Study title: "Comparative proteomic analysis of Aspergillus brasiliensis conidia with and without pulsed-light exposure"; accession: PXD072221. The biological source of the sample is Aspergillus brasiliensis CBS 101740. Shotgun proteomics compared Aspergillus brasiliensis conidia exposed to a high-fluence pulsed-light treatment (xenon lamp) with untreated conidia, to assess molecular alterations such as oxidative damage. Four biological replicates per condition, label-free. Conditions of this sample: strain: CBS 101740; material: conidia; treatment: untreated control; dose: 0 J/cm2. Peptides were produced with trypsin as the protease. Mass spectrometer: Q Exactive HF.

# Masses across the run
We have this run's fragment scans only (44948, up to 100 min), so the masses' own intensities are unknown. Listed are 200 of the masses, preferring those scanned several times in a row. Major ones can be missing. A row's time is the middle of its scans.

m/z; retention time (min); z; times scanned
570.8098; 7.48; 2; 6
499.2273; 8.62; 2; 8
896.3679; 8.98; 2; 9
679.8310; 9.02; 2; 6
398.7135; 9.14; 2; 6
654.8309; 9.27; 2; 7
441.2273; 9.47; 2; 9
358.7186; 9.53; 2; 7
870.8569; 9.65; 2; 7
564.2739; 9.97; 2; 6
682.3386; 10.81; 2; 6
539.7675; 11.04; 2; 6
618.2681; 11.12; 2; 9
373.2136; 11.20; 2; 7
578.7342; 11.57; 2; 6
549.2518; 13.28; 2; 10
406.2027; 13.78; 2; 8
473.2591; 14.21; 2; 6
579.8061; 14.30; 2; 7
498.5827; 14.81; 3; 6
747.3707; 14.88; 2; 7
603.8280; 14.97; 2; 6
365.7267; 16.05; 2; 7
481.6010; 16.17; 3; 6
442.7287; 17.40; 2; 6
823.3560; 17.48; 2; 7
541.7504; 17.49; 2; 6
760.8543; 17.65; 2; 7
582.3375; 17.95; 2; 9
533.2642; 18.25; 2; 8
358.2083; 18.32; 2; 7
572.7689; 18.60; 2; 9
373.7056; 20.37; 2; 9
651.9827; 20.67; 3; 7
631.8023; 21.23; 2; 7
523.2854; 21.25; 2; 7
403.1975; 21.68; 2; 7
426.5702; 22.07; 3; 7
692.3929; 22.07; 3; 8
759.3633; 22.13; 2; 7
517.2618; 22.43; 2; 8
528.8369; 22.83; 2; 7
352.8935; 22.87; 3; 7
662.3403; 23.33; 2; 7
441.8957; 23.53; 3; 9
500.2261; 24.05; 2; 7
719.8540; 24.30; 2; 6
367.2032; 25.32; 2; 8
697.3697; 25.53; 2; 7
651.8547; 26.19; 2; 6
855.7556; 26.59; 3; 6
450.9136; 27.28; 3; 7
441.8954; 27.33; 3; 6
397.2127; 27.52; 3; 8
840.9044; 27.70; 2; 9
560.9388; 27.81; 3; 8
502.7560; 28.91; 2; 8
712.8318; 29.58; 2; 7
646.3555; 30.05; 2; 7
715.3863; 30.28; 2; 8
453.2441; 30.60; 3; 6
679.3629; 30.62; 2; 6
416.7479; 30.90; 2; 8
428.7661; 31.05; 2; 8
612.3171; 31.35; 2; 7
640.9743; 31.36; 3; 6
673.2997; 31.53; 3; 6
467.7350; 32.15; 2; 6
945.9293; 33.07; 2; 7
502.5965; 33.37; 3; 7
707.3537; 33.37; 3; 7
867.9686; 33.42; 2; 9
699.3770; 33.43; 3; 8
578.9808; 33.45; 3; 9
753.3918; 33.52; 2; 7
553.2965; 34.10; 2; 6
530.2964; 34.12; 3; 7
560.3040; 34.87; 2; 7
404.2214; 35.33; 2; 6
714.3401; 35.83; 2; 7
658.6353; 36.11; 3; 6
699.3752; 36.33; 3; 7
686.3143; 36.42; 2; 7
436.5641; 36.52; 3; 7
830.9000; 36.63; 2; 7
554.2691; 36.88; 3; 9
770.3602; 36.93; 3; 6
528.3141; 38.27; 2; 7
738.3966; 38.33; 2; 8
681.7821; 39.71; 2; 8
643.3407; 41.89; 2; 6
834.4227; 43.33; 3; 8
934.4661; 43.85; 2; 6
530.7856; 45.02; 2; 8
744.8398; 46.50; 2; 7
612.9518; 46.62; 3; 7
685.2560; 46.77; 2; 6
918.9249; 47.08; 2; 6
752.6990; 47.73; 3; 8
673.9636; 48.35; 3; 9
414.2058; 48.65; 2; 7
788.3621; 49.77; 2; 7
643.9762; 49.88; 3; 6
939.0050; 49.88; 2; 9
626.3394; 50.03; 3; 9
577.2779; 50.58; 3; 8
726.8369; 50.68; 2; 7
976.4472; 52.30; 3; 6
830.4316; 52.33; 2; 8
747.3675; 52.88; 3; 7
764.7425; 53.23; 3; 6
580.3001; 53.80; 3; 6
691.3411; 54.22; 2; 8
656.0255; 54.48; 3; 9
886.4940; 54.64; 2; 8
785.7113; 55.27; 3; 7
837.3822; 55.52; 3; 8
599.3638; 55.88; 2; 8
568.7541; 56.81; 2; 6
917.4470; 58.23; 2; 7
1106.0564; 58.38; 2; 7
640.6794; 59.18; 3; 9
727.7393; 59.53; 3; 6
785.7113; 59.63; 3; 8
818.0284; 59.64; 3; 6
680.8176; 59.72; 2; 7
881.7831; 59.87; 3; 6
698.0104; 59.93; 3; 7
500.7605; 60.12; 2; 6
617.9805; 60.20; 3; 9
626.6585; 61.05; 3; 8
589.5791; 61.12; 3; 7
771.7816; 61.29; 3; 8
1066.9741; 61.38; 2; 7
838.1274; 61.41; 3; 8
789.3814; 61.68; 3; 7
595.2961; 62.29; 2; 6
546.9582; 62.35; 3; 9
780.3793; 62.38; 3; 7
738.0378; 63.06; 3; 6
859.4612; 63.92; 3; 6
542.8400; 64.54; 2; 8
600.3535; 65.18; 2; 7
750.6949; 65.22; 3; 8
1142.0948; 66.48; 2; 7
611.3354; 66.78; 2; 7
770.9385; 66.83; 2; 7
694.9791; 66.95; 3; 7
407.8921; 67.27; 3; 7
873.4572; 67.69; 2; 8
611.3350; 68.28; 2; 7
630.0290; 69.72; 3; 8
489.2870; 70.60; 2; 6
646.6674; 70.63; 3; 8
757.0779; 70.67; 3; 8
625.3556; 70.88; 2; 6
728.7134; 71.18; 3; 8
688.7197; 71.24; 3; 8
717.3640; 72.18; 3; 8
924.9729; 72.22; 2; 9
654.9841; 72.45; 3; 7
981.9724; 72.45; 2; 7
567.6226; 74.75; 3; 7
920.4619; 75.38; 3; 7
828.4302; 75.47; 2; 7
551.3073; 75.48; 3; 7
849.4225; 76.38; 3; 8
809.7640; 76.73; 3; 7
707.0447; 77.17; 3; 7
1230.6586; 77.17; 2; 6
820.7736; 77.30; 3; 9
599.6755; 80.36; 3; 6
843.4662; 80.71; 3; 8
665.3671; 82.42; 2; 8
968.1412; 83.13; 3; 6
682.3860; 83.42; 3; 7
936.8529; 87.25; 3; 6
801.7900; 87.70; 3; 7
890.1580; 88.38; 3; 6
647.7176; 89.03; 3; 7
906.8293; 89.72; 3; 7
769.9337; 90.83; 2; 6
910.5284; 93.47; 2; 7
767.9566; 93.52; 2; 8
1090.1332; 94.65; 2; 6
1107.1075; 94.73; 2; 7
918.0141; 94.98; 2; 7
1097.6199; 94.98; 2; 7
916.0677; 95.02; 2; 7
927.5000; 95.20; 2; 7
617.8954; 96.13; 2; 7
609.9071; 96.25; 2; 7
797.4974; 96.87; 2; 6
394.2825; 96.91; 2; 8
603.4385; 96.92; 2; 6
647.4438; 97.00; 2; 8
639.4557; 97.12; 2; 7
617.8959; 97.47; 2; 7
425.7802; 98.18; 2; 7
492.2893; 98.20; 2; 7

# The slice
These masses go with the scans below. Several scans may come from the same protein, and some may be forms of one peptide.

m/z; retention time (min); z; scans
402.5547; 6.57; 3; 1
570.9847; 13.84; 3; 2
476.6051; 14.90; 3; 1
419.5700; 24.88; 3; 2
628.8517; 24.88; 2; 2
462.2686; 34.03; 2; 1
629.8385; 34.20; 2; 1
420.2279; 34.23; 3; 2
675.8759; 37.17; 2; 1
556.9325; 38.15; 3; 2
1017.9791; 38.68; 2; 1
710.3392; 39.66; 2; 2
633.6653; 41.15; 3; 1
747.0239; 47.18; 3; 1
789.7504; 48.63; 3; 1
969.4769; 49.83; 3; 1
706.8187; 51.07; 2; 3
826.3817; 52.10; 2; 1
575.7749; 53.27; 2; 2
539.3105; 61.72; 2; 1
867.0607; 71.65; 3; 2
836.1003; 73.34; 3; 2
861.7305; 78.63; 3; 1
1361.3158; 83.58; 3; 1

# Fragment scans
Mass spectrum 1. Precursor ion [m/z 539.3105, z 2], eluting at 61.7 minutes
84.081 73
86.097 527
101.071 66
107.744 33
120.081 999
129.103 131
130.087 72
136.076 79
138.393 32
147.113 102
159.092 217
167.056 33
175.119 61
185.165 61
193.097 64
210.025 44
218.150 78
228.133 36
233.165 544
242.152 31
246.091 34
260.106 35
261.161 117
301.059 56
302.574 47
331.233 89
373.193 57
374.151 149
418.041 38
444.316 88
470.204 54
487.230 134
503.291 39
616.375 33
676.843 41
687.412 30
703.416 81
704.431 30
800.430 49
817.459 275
Best hit: FLNMQLLAK
P(correct): 99%
Source protein: Xylulose 5-phosphate/Fructose 6-phosphate phosphoketolase N-terminal domain-containing protein (ASPBRDRAFT_137379, A0A1L9U589)
Identified fragments:
m/z 147.113: y1
m/z 218.150: y2
m/z 331.233: y3
m/z 444.316: y4
m/z 703.416: y6
m/z 817.459: y7
m/z 261.161: b2
m/z 129.103: y1-H2O
m/z 130.087: y1-NH3
m/z 800.430: y7-NH3
m/z 233.165: a2
m/z 228.133: internal LN
m/z 242.152: internal QL
m/z 246.091: internal NM
m/z 260.106: internal MQ
m/z 373.193: internal MQL
m/z 374.151: internal NMQ
m/z 487.230: internal LNMQ
m/z 84.081: imm(K-NH3)
m/z 86.097: imm(L/I)
m/z 101.071: imm(Q)
m/z 120.081: imm(F)

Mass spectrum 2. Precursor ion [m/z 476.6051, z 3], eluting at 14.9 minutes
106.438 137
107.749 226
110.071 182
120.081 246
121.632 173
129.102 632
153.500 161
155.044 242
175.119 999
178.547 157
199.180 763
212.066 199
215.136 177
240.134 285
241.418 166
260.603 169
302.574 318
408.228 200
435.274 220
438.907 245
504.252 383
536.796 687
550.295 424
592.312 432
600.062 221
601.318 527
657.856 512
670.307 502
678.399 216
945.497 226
Best hit: LLEKEHKDFIR
P(correct): 99%
Source protein: Peptidase M3A/M3B catalytic domain-containing protein (ASPBRDRAFT_54188, A0A1L9UL03)
Identified fragments:
m/z 175.119: y1
m/z 435.274: y3
m/z 550.295: y4
m/z 678.399: y5
m/z 408.228: y6(2+)
m/z 536.796: y8(2+)
m/z 601.318: y9(2+)
m/z 657.856: y10(2+)
m/z 438.907: y10(3+)
m/z 592.312: y9-H2O(2+)
m/z 199.180: a2
m/z 110.071: imm(H)
m/z 120.081: imm(F)

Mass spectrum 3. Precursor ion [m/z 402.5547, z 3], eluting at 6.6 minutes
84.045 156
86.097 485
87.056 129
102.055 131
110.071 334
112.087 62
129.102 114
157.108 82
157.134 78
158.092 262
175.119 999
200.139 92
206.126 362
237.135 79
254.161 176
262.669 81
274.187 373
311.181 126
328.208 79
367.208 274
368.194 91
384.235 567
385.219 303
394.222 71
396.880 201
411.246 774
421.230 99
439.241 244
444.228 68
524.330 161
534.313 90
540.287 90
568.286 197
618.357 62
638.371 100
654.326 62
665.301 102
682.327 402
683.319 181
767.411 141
Best hit: RPGQENIHVR
P(correct): 99%
Source protein: Xylulose 5-phosphate/Fructose 6-phosphate phosphoketolase N-terminal domain-containing protein (ASPBRDRAFT_137379, A0A1L9U589)
Identified fragments:
m/z 175.119: y1
m/z 274.187: y2
m/z 411.246: y3
m/z 206.126: y3(2+)
m/z 524.330: y4
m/z 262.669: y4(2+)
m/z 638.371: y5
m/z 767.411: y6
m/z 254.161: b2
m/z 311.181: b3
m/z 439.241: b4
m/z 568.286: b5
m/z 682.327: b6
m/z 157.108: y1-H2O
m/z 158.092: y1-NH3
m/z 394.222: y3-NH3
m/z 237.135: b2-NH3
m/z 421.230: b4-H2O
m/z 665.301: b6-NH3
m/z 540.287: a5
m/z 654.326: a6
m/z 396.880: prec-NH3(3+)
m/z 84.045: imm(E-H2O)
m/z 86.097: imm(L/I)
m/z 87.056: imm(N)
m/z 102.055: imm(E)
m/z 110.071: imm(H)
m/z 112.087: imm(R-NH3)

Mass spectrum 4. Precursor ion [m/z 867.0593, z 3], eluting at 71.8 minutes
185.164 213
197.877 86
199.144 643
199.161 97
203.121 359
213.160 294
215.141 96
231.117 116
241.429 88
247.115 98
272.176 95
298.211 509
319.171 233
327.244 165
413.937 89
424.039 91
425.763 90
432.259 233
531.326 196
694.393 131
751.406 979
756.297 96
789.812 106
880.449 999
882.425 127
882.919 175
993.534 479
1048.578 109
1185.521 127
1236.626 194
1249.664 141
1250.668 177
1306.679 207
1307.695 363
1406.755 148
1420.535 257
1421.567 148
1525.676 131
Best hit: VMEM[Oxidation]LSEHTC[Carbamidomethyl]EGWLEGYVLSGR
P(correct): 80%
Other contenders: VM[Oxidation]EMLSEHTC[Carbamidomethyl]EGWLEGYVLSGR (20%)
Too few site-determining ions to place the modification firmly.
Source protein: Xylulose 5-phosphate/Fructose 6-phosphate phosphoketolase N-terminal domain-containing protein (ASPBRDRAFT_137379, A0A1L9U589)
Identified fragments (best match):
m/z 319.171: y3
m/z 432.259: y4
m/z 531.326: y5
m/z 694.393: y6
m/z 751.406: y7
m/z 880.449: y8
m/z 993.534: y9
m/z 1236.626: y11
m/z 882.425: y15(2+)
m/z 231.117: b2
m/z 1420.535: b12
m/z 203.121: a2
m/z 185.164: internal VL-CO
m/z 213.160: internal VL
m/z 882.919: y15(2+) isotope

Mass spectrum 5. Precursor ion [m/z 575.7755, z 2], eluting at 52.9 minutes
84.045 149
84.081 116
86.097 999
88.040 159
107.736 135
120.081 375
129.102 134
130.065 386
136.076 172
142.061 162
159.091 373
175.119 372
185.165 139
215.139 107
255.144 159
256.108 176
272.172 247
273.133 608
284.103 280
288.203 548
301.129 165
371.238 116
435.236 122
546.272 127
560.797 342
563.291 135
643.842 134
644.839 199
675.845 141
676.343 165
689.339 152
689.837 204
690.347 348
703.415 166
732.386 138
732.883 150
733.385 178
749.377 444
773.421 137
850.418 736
Best hit: NWTWQYPR
P(correct): 99%
Source protein: Xylulose 5-phosphate/Fructose 6-phosphate phosphoketolase N-terminal domain-containing protein (ASPBRDRAFT_137379, A0A1L9U589)
Identified fragments:
m/z 175.119: y1
m/z 272.172: y2
m/z 435.236: y3
m/z 563.291: y4
m/z 749.377: y5
m/z 850.418: y6
m/z 301.129: b2
m/z 255.144: y2-NH3
m/z 546.272: y4-NH3
m/z 284.103: b2-NH3
m/z 273.133: a2
m/z 84.045: imm(Q-NH3)
m/z 136.076: imm(Y)
m/z 159.091: imm(W)

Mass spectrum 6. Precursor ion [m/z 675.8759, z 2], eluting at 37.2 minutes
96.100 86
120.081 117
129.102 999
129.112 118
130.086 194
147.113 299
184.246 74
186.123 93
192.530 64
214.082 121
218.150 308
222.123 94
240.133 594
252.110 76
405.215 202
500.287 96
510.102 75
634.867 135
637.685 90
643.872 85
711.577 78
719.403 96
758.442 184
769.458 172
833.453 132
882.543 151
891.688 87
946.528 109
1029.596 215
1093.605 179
Best hit: EKFLNM[Oxidation]QLLAK
P(correct): 99%
Source protein: Xylulose 5-phosphate/Fructose 6-phosphate phosphoketolase N-terminal domain-containing protein (ASPBRDRAFT_137379, A0A1L9U589)
Identified fragments:
m/z 147.113: y1
m/z 218.150: y2
m/z 719.403: y6
m/z 833.453: y7
m/z 946.528: y8
m/z 1093.605: y9
m/z 405.215: b3
m/z 129.102: y1-H2O
m/z 130.086: y1-NH3
m/z 769.458: y7-CH4SO
m/z 882.543: y8-CH4SO
m/z 240.133: b2-H2O
m/z 500.287: b4-H2O
m/z 643.872: prec-CH4SO(2+)
m/z 120.081: imm(F)

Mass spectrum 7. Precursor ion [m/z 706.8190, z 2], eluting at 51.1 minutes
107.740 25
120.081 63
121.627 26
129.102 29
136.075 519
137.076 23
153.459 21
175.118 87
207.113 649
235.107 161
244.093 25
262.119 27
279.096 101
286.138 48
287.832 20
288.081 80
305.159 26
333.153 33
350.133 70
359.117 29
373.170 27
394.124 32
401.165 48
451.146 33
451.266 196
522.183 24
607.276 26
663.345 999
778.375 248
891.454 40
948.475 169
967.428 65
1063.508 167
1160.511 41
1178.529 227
Best hit: AYDDGIDPDYIR
P(correct): 99%
Source protein: Xylulose 5-phosphate/Fructose 6-phosphate phosphoketolase N-terminal domain-containing protein (ASPBRDRAFT_137379, A0A1L9U589)
Identified fragments:
m/z 175.118: y1
m/z 451.266: y3
m/z 663.345: y5
m/z 778.375: y6
m/z 891.454: y7
m/z 948.475: y8
m/z 1063.508: y9
m/z 1178.529: y10
m/z 235.107: b2
m/z 350.133: b3
m/z 522.183: b5
m/z 1160.511: y10-H2O
m/z 207.113: a2
m/z 279.096: internal YD
m/z 286.138: internal DGI
m/z 288.081: internal DDG
m/z 394.124: internal YDD
m/z 401.165: internal DDGI
m/z 451.146: internal YDDG
m/z 136.075: imm(Y)

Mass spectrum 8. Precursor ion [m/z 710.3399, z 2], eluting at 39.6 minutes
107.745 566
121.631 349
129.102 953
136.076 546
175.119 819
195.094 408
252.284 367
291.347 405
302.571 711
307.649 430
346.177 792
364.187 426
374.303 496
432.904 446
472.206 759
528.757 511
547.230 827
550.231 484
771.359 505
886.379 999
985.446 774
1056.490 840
Best hit: YSLAVDAIDHC[Carbamidomethyl]R
P(correct): 99%
Source protein: Xylulose 5-phosphate/Fructose 6-phosphate phosphoketolase N-terminal domain-containing protein (ASPBRDRAFT_137379, A0A1L9U589)
Identified fragments:
m/z 175.119: y1
m/z 472.206: y3
m/z 771.359: y6
m/z 886.379: y7
m/z 985.446: y8
m/z 1056.490: y9
m/z 528.757: y9(2+)
m/z 364.187: b3
m/z 346.177: b3-H2O
m/z 136.076: imm(Y)

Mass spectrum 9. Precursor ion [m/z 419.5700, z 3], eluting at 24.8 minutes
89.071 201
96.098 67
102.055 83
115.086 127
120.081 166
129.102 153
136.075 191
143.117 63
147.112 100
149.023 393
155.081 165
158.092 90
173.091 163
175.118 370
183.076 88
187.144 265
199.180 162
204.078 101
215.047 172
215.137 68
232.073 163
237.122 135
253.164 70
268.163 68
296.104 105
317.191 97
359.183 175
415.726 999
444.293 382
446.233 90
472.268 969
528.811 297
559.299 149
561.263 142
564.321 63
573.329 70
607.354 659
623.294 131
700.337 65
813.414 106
Best hit: EAIILRDEAAR
P(correct): 99%
Source protein: Peptidase M3A/M3B catalytic domain-containing protein (ASPBRDRAFT_54188, A0A1L9UL03)
Identified fragments:
m/z 175.118: y1
m/z 317.191: y3
m/z 446.233: y4
m/z 561.263: y5
m/z 359.183: y6(2+)
m/z 415.726: y7(2+)
m/z 472.268: y8(2+)
m/z 528.811: y9(2+)
m/z 564.321: y10(2+)
m/z 158.092: y1-NH3
m/z 700.337: y6-NH3
m/z 813.414: y7-NH3
m/z 183.076: b2-H2O
m/z 102.055: a1
m/z 173.091: a2

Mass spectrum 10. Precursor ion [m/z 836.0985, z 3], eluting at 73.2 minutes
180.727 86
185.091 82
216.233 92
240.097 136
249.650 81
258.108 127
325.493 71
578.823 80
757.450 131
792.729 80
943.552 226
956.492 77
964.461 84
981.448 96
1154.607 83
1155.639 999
Best hit: EQAGGKEPPSEQIPDSVIENLIR
P(correct): 60%
Source protein: Peptidase M3A/M3B catalytic domain-containing protein (ASPBRDRAFT_54188, A0A1L9UL03), if the peptide is right
Identified fragments:
m/z 757.450: y6
m/z 943.552: y8
m/z 1155.639: y10
m/z 258.108: b2
m/z 981.448: b10
m/z 249.650: y4-NH3(2+)
m/z 240.097: b2-H2O
m/z 185.091: internal PS

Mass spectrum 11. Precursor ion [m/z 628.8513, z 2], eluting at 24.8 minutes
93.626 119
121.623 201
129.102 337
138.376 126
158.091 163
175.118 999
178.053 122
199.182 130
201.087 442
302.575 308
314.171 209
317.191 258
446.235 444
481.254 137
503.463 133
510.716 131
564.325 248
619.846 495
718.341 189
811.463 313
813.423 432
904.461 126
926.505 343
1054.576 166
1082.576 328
The same neutral mass as scan 9, at another charge and at about the same time. The peaks in common include that scan's y1, y3, y4 and y10(2+).
Best hit: EAIILRDEAAR
P(correct): 99%
Source protein: Peptidase M3A/M3B catalytic domain-containing protein (ASPBRDRAFT_54188, A0A1L9UL03)
Identified fragments:
m/z 175.118: y1
m/z 317.191: y3
m/z 446.235: y4
m/z 564.325: y10(2+)
m/z 201.087: b2
m/z 314.171: b3
m/z 811.463: b7
m/z 1082.576: b10
m/z 158.091: y1-NH3
m/z 813.423: y7-NH3
m/z 926.505: y8-NH3
m/z 619.846: prec-H2O(2+)

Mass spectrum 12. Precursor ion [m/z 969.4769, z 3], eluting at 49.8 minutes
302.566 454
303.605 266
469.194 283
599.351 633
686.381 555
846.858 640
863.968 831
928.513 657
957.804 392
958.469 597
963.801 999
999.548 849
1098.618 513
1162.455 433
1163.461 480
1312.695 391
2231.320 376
Best hit: QDHNGFTHQDPGFLDVVANKSPEVVR
P(correct): 90%
Source protein: Xylulose 5-phosphate/Fructose 6-phosphate phosphoketolase N-terminal domain-containing protein (ASPBRDRAFT_137379, A0A1L9U589)
Identified fragments:
m/z 599.351: y5
m/z 686.381: y6
m/z 928.513: y8
m/z 999.548: y9
m/z 1098.618: y10
m/z 1312.695: y12
m/z 863.968: y16(2+)
m/z 469.194: b8(2+)
m/z 1162.455: b10-H2O
m/z 846.858: b15-NH3(2+)
m/z 963.801: prec-NH3(3+)
m/z 1163.461: b10-H2O isotope

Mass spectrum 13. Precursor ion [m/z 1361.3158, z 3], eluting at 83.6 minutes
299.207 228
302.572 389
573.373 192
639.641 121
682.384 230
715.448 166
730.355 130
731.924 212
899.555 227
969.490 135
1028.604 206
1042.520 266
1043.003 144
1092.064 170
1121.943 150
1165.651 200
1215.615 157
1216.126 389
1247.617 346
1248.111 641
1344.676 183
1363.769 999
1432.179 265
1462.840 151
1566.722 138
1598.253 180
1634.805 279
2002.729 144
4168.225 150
Best hit: GVGIWDWASNDQGAEPDVVM[Oxidation]AAC[Carbamidomethyl]GDVPTHEALAATALLR with an M+2 precursor
P(correct): 90%
Source protein: Xylulose 5-phosphate/Fructose 6-phosphate phosphoketolase N-terminal domain-containing protein (ASPBRDRAFT_137379, A0A1L9U589)
Identified fragments:
m/z 573.373: y5
m/z 715.448: y7
m/z 899.555: y9
m/z 1028.604: y10
m/z 1165.651: y11
m/z 1363.769: y13
m/z 682.384: y13(2+)
m/z 1462.840: y14
m/z 731.924: y14(2+)
m/z 1042.520: y20(2+)
m/z 1092.064: y21(2+)
m/z 1247.617: y24(2+)
m/z 1598.253: y31(2+)
m/z 1248.111: y24(2+) isotope

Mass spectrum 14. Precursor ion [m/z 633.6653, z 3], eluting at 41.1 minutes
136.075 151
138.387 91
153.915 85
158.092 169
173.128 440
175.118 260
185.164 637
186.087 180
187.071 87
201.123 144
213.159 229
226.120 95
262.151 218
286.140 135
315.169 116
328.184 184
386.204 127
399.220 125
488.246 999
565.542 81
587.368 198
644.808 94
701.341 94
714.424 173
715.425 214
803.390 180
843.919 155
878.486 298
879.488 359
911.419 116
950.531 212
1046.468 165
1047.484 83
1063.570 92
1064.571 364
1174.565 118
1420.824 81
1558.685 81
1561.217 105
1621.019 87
Best hit: LVDAVLNKNESLDPESR
P(correct): 99%
Source protein: Peptidase M3A/M3B catalytic domain-containing protein (ASPBRDRAFT_54188, A0A1L9UL03)
Identified fragments:
m/z 175.118: y1
m/z 262.151: y2
m/z 488.246: y4
m/z 803.390: y7
m/z 1046.468: y9
m/z 1174.565: y10
m/z 644.808: y11(2+)
m/z 701.341: y12(2+)
m/z 843.919: y15(2+)
m/z 213.159: b2
m/z 328.184: b3
m/z 399.220: b4
m/z 158.092: y1-NH3
m/z 950.531: b9-NH3
m/z 185.164: a2
m/z 173.128: internal SL-CO
m/z 187.071: internal DA
m/z 201.123: internal SL
m/z 286.140: internal VDA

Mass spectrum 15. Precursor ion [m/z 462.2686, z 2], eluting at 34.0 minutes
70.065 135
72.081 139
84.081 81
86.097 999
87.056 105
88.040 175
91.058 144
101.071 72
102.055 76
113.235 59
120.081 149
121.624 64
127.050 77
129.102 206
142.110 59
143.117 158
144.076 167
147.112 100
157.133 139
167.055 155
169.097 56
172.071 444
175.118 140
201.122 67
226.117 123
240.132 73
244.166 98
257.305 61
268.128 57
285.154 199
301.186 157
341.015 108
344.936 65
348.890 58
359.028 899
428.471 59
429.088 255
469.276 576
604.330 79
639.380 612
Best hit: NGLGLPAGPK
P(correct): 99%
Source protein: Peptidase M3A/M3B catalytic domain-containing protein (ASPBRDRAFT_54188, A0A1L9UL03)
Identified fragments:
m/z 147.112: y1
m/z 244.166: y2
m/z 301.186: y3
m/z 469.276: y5
m/z 639.380: y7
m/z 172.071: b2
m/z 285.154: b3
m/z 129.102: y1-H2O
m/z 268.128: b3-NH3
m/z 87.056: a1
m/z 144.076: a2
m/z 169.097: internal PA
m/z 226.117: internal PAG
m/z 70.065: imm(P)
m/z 84.081: imm(K-NH3)
m/z 86.097: imm(L/I)

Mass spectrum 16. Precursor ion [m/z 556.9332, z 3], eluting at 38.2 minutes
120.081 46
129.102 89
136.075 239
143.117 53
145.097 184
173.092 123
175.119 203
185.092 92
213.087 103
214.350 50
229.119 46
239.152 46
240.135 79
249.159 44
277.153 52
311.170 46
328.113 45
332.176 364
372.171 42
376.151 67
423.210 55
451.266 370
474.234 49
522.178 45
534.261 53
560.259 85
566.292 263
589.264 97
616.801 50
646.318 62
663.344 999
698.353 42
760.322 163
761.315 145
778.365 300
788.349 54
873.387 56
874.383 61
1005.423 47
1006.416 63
Against scan 7, the neutral mass is about 256.15 Da heavier. Recurring here: scan 7's y1, y3, y5 and y6.
Best hit: QKAYDDGIDPDYIR
P(correct): 90%
Source protein: Xylulose 5-phosphate/Fructose 6-phosphate phosphoketolase N-terminal domain-containing protein (ASPBRDRAFT_137379, A0A1L9U589)
Identified fragments:
m/z 175.119: y1
m/z 451.266: y3
m/z 566.292: y4
m/z 663.344: y5
m/z 332.176: y5(2+)
m/z 778.365: y6
m/z 646.318: y5-NH3
m/z 239.152: b2-H2O
m/z 240.135: b2-NH3
m/z 311.170: b3-NH3
m/z 474.234: b4-NH3
m/z 589.264: b5-NH3
m/z 760.322: b7-H2O
m/z 761.315: b7-NH3
m/z 185.092: internal DP-CO
m/z 213.087: internal DP
m/z 229.119: internal ID
m/z 249.159: internal YI-CO
m/z 277.153: internal YI
m/z 328.113: internal DPD
m/z 376.151: internal PDY
m/z 136.075: imm(Y)

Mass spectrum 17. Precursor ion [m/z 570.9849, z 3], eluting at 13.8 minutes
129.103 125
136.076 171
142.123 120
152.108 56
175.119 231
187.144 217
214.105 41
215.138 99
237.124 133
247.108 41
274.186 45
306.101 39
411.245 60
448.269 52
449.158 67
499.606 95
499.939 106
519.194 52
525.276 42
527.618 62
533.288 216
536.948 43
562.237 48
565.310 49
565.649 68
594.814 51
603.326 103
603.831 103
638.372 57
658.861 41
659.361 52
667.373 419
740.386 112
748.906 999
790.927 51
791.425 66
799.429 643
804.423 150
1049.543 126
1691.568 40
Against scan 3, the neutral mass is about 505.29 Da heavier. Recurring here: scan 3's y1, y2, y3 and y5.
Best hit: LTYKRPGQENIHVR
P(correct): 99%
Source protein: Xylulose 5-phosphate/Fructose 6-phosphate phosphoketolase N-terminal domain-containing protein (ASPBRDRAFT_137379, A0A1L9U589)
Identified fragments:
m/z 175.119: y1
m/z 274.186: y2
m/z 411.245: y3
m/z 638.372: y5
m/z 1049.543: y9
m/z 525.276: y9(2+)
m/z 603.326: y10(2+)
m/z 667.373: y11(2+)
m/z 748.906: y12(2+)
m/z 499.606: y12(3+)
m/z 799.429: y13(2+)
m/z 533.288: y13(3+)
m/z 215.138: b2
m/z 594.814: y10-NH3(2+)
m/z 658.861: y11-NH3(2+)
m/z 740.386: y12-NH3(2+)
m/z 187.144: a2
m/z 565.310: prec-NH3(3+)
m/z 448.269: internal YKR
m/z 136.076: imm(Y)
m/z 499.939: y12(3+) isotope
m/z 565.649: prec-NH3(3+) isotope
m/z 603.831: y10(2+) isotope
m/z 659.361: y11-NH3(2+) isotope

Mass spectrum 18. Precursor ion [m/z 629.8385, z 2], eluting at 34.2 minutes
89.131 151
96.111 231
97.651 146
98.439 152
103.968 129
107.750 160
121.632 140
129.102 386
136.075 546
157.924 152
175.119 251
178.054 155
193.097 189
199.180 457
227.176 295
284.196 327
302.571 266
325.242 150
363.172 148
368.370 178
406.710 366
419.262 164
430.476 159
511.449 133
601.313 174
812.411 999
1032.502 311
Best hit: LLGYPNHAAFR
P(correct): 99%
Source protein: Peptidase M3A/M3B catalytic domain-containing protein (ASPBRDRAFT_54188, A0A1L9UL03)
Identified fragments:
m/z 175.119: y1
m/z 601.313: y5
m/z 812.411: y7
m/z 406.710: y7(2+)
m/z 1032.502: y9
m/z 227.176: b2
m/z 284.196: b3
m/z 199.180: a2
m/z 136.075: imm(Y)

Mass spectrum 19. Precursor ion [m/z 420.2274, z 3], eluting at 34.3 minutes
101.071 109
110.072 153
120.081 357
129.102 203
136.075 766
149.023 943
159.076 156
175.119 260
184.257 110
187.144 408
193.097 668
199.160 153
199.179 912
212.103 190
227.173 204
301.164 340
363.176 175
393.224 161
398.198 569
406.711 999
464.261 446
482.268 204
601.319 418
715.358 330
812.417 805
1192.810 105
Same neutral mass as scan 18, in a different charge state and at about the same time. The peaks in common include scan 18's b2, y1, y5, y7 and y7(2+).
Best hit: LLGYPNHAAFR
P(correct): 99%
Source protein: Peptidase M3A/M3B catalytic domain-containing protein (ASPBRDRAFT_54188, A0A1L9UL03)
Identified fragments:
m/z 175.119: y1
m/z 393.224: y3
m/z 464.261: y4
m/z 601.319: y5
m/z 301.164: y5(2+)
m/z 715.358: y6
m/z 812.417: y7
m/z 406.711: y7(2+)
m/z 227.173: b2
m/z 398.198: y7-NH3(2+)
m/z 199.179: a2
m/z 212.103: internal PN
m/z 110.072: imm(H)
m/z 120.081: imm(F)
m/z 136.075: imm(Y)

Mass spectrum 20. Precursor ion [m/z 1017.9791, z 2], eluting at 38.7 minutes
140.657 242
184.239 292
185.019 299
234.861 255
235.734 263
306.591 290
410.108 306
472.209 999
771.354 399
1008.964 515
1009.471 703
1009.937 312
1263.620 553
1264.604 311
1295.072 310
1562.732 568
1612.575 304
Best hit: NQTDRYSLAVDAIDHC[Carbamidomethyl]R with an M+1 precursor
P(correct): 60%
Source protein: Xylulose 5-phosphate/Fructose 6-phosphate phosphoketolase N-terminal domain-containing protein (ASPBRDRAFT_137379, A0A1L9U589), if the peptide is right
Identified fragments:
m/z 472.209: y3
m/z 771.354: y6
m/z 1263.620: b11
m/z 1562.732: b14
m/z 1008.964: prec-NH3(2+)
m/z 1009.471: prec-NH3(2+) isotope

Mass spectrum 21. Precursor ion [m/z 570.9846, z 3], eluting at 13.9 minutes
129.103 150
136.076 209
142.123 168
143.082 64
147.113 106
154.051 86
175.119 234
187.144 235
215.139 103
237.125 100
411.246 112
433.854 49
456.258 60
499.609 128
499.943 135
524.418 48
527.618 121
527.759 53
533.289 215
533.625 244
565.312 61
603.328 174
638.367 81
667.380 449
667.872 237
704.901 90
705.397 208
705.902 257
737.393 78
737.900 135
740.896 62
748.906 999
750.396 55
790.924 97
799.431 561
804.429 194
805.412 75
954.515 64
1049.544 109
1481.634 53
Same precursor as scan 17 and at about the same time. Recurring here: scan 17's y5, y9, y10(2+), y11(2+), y12(2+), y12(3+), y13(2+) and y13(3+).
Best hit: LTYKRPGQENIHVR
P(correct): 99%
Source protein: Xylulose 5-phosphate/Fructose 6-phosphate phosphoketolase N-terminal domain-containing protein (ASPBRDRAFT_137379, A0A1L9U589)
Identified fragments:
m/z 175.119: y1
m/z 411.246: y3
m/z 638.367: y5
m/z 1049.544: y9
m/z 603.328: y10(2+)
m/z 667.380: y11(2+)
m/z 748.906: y12(2+)
m/z 499.609: y12(3+)
m/z 799.431: y13(2+)
m/z 533.289: y13(3+)
m/z 215.139: b2
m/z 750.396: y6-NH3
m/z 790.924: y13-NH3(2+)
m/z 187.144: a2
m/z 565.312: prec-NH3(3+)
m/z 136.076: imm(Y)
m/z 499.943: y12(3+) isotope
m/z 533.625: y13(3+) isotope

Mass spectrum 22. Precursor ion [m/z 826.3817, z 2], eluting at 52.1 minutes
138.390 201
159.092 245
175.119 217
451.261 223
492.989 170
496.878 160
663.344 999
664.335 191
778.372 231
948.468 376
Against scan 16, this peptide measures about 17.03 Da lighter. The peaks in common include scan 16's y1, y3, y5 and y6.
Best hit: [Gln->pyro-Glu]-QKAYDDGIDPDYIR
P(correct): 90%
Source protein: Xylulose 5-phosphate/Fructose 6-phosphate phosphoketolase N-terminal domain-containing protein (ASPBRDRAFT_137379, A0A1L9U589)
Identified fragments:
m/z 175.119: y1
m/z 451.261: y3
m/z 663.344: y5
m/z 778.372: y6
m/z 948.468: y8

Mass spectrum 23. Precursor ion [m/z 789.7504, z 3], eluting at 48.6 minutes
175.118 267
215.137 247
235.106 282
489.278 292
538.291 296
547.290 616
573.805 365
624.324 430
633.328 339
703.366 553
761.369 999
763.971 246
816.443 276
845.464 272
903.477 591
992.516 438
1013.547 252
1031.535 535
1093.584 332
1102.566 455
Best hit: RPPQAPPTFTATAQSIVDDAKR
P(correct): 90%
Source protein: Peptidase M3A/M3B catalytic domain-containing protein (ASPBRDRAFT_54188, A0A1L9UL03)
Identified fragments:
m/z 175.118: y1
m/z 489.278: y4
m/z 703.366: y6
m/z 816.443: y7
m/z 903.477: y8
m/z 1031.535: y9
m/z 1102.566: y10
m/z 845.464: b8
m/z 992.516: b9
m/z 1093.584: b10
m/z 547.290: b10(2+)
m/z 633.328: b12(2+)
m/z 1013.547: y9-H2O
m/z 538.291: b10-H2O(2+)
m/z 573.805: b11-H2O(2+)
m/z 624.324: b12-H2O(2+)

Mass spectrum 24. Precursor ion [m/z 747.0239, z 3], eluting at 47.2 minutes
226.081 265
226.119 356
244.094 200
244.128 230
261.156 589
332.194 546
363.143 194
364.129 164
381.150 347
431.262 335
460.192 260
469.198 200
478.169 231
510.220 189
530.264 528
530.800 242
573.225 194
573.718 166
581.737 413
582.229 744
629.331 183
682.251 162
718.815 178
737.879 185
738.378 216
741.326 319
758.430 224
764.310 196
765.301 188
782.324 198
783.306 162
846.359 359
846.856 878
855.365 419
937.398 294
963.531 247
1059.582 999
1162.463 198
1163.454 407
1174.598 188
Relative to scan 12, the neutral mass is about 667.36 Da lighter. Shared peaks include scan 12's b8(2+). Shifted by that mass: that scan's y8 to 261.156 (y2 here), y9 to 332.194 (y3 here), y10 to 431.262 (y4 here).
Best hit: QDHNGFTHQDPGFLDVVANK
P(correct): 99%
Source protein: Xylulose 5-phosphate/Fructose 6-phosphate phosphoketolase N-terminal domain-containing protein (ASPBRDRAFT_137379, A0A1L9U589)
Identified fragments:
m/z 261.156: y2
m/z 332.194: y3
m/z 431.262: y4
m/z 758.430: y7
m/z 1059.582: y10
m/z 1174.598: y11
m/z 244.094: b2
m/z 381.150: b3
m/z 937.398: b8
m/z 469.198: b8(2+)
m/z 741.326: b13(2+)
m/z 855.365: b15(2+)
m/z 244.128: y2-NH3
m/z 226.081: b2-H2O
m/z 363.143: b3-H2O
m/z 364.129: b3-NH3
m/z 478.169: b4-NH3
m/z 682.251: b6-NH3
m/z 782.324: b7-H2O
m/z 783.306: b7-NH3
m/z 460.192: b8-H2O(2+)
m/z 1162.463: b10-H2O
m/z 1163.454: b10-NH3
m/z 581.737: b10-H2O(2+)
m/z 582.229: b10-NH3(2+)
m/z 846.359: b15-H2O(2+)
m/z 846.856: b15-NH3(2+)
m/z 530.264: internal PGFLD
m/z 629.331: internal PGFLDV

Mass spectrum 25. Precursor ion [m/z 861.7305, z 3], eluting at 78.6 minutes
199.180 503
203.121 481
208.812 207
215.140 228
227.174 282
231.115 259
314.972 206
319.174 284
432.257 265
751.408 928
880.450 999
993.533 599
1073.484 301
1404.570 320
Best hit: VMEMLSEHTC[Carbamidomethyl]EGWLEGYVLSGR
P(correct): 90%
Source protein: Xylulose 5-phosphate/Fructose 6-phosphate phosphoketolase N-terminal domain-containing protein (ASPBRDRAFT_137379, A0A1L9U589)
Identified fragments:
m/z 319.174: y3
m/z 432.257: y4
m/z 751.408: y7
m/z 880.450: y8
m/z 993.533: y9
m/z 231.115: b2
m/z 203.121: a2

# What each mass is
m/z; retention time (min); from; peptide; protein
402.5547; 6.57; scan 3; RPGQENIHVR; Xylulose 5-phosphate/Fructose 6-phosphate phosphoketolase N-terminal domain-containing protein (A0A1L9U589)
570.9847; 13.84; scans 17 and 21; LTYKRPGQENIHVR; Xylulose 5-phosphate/Fructose 6-phosphate phosphoketolase N-terminal domain-containing protein (A0A1L9U589)
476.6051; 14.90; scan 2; LLEKEHKDFIR; Peptidase M3A/M3B catalytic domain-containing protein (A0A1L9UL03)
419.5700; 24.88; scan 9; EAIILRDEAAR; Peptidase M3A/M3B catalytic domain-containing protein (A0A1L9UL03)
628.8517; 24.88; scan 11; EAIILRDEAAR; Peptidase M3A/M3B catalytic domain-containing protein (A0A1L9UL03)
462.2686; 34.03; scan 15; NGLGLPAGPK; Peptidase M3A/M3B catalytic domain-containing protein (A0A1L9UL03)
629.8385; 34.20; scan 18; LLGYPNHAAFR; Peptidase M3A/M3B catalytic domain-containing protein (A0A1L9UL03)
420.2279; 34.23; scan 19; LLGYPNHAAFR; Peptidase M3A/M3B catalytic domain-containing protein (A0A1L9UL03)
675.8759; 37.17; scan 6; EKFLNM[Oxidation]QLLAK; Xylulose 5-phosphate/Fructose 6-phosphate phosphoketolase N-terminal domain-containing protein (A0A1L9U589)
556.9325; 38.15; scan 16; QKAYDDGIDPDYIR; Xylulose 5-phosphate/Fructose 6-phosphate phosphoketolase N-terminal domain-containing protein (A0A1L9U589)
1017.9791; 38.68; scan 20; NQTDRYSLAVDAIDHC[Carbamidomethyl]R with an M+1 precursor (uncertain); Xylulose 5-phosphate/Fructose 6-phosphate phosphoketolase N-terminal domain-containing protein (A0A1L9U589), if the peptide is right
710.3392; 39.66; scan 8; YSLAVDAIDHC[Carbamidomethyl]R; Xylulose 5-phosphate/Fructose 6-phosphate phosphoketolase N-terminal domain-containing protein (A0A1L9U589)
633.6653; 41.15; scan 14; LVDAVLNKNESLDPESR; Peptidase M3A/M3B catalytic domain-containing protein (A0A1L9UL03)
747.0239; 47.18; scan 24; QDHNGFTHQDPGFLDVVANK; Xylulose 5-phosphate/Fructose 6-phosphate phosphoketolase N-terminal domain-containing protein (A0A1L9U589)
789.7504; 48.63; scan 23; RPPQAPPTFTATAQSIVDDAKR; Peptidase M3A/M3B catalytic domain-containing protein (A0A1L9UL03)
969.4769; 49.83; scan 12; QDHNGFTHQDPGFLDVVANKSPEVVR; Xylulose 5-phosphate/Fructose 6-phosphate phosphoketolase N-terminal domain-containing protein (A0A1L9U589)
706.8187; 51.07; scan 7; AYDDGIDPDYIR; Xylulose 5-phosphate/Fructose 6-phosphate phosphoketolase N-terminal domain-containing protein (A0A1L9U589)
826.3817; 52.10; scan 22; [Gln->pyro-Glu]-QKAYDDGIDPDYIR; Xylulose 5-phosphate/Fructose 6-phosphate phosphoketolase N-terminal domain-containing protein (A0A1L9U589)
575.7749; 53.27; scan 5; NWTWQYPR; Xylulose 5-phosphate/Fructose 6-phosphate phosphoketolase N-terminal domain-containing protein (A0A1L9U589)
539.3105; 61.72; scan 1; FLNMQLLAK; Xylulose 5-phosphate/Fructose 6-phosphate phosphoketolase N-terminal domain-containing protein (A0A1L9U589)
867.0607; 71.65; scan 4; VMEM[Oxidation]LSEHTC[Carbamidomethyl]EGWLEGYVLSGR (site uncertain); Xylulose 5-phosphate/Fructose 6-phosphate phosphoketolase N-terminal domain-containing protein (A0A1L9U589)
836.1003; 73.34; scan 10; EQAGGKEPPSEQIPDSVIENLIR (uncertain); Peptidase M3A/M3B catalytic domain-containing protein (A0A1L9UL03), if the peptide is right
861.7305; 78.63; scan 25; VMEMLSEHTC[Carbamidomethyl]EGWLEGYVLSGR; Xylulose 5-phosphate/Fructose 6-phosphate phosphoketolase N-terminal domain-containing protein (A0A1L9U589)
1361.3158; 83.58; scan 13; GVGIWDWASNDQGAEPDVVM[Oxidation]AAC[Carbamidomethyl]GDVPTHEALAATALLR with an M+2 precursor; Xylulose 5-phosphate/Fructose 6-phosphate phosphoketolase N-terminal domain-containing protein (A0A1L9U589)

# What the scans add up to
- Scans 1, 3, 4, 5, 6, 7, 8, 12, 13, 16, 17, 21, 22, 24 and 25: 12 peptides of Xylulose 5-phosphate/Fructose 6-phosphate phosphoketolase N-terminal domain-containing protein (ASPBRDRAFT_137379, A0A1L9U589). These scans cover residues 476-497, 548-573, 623-661, 719-732, 755-766 and 777-809 of its 815 residues. Scan 20 may belong here too.
- Scans 2, 9, 11, 14, 15, 18, 19 and 23: 6 peptides of Peptidase M3A/M3B catalytic domain-containing protein (ASPBRDRAFT_54188, A0A1L9UL03). These scans cover residues 8-29, 112-128, 130-150 and 250-271 of its 716 residues. Scan 10 may belong here too.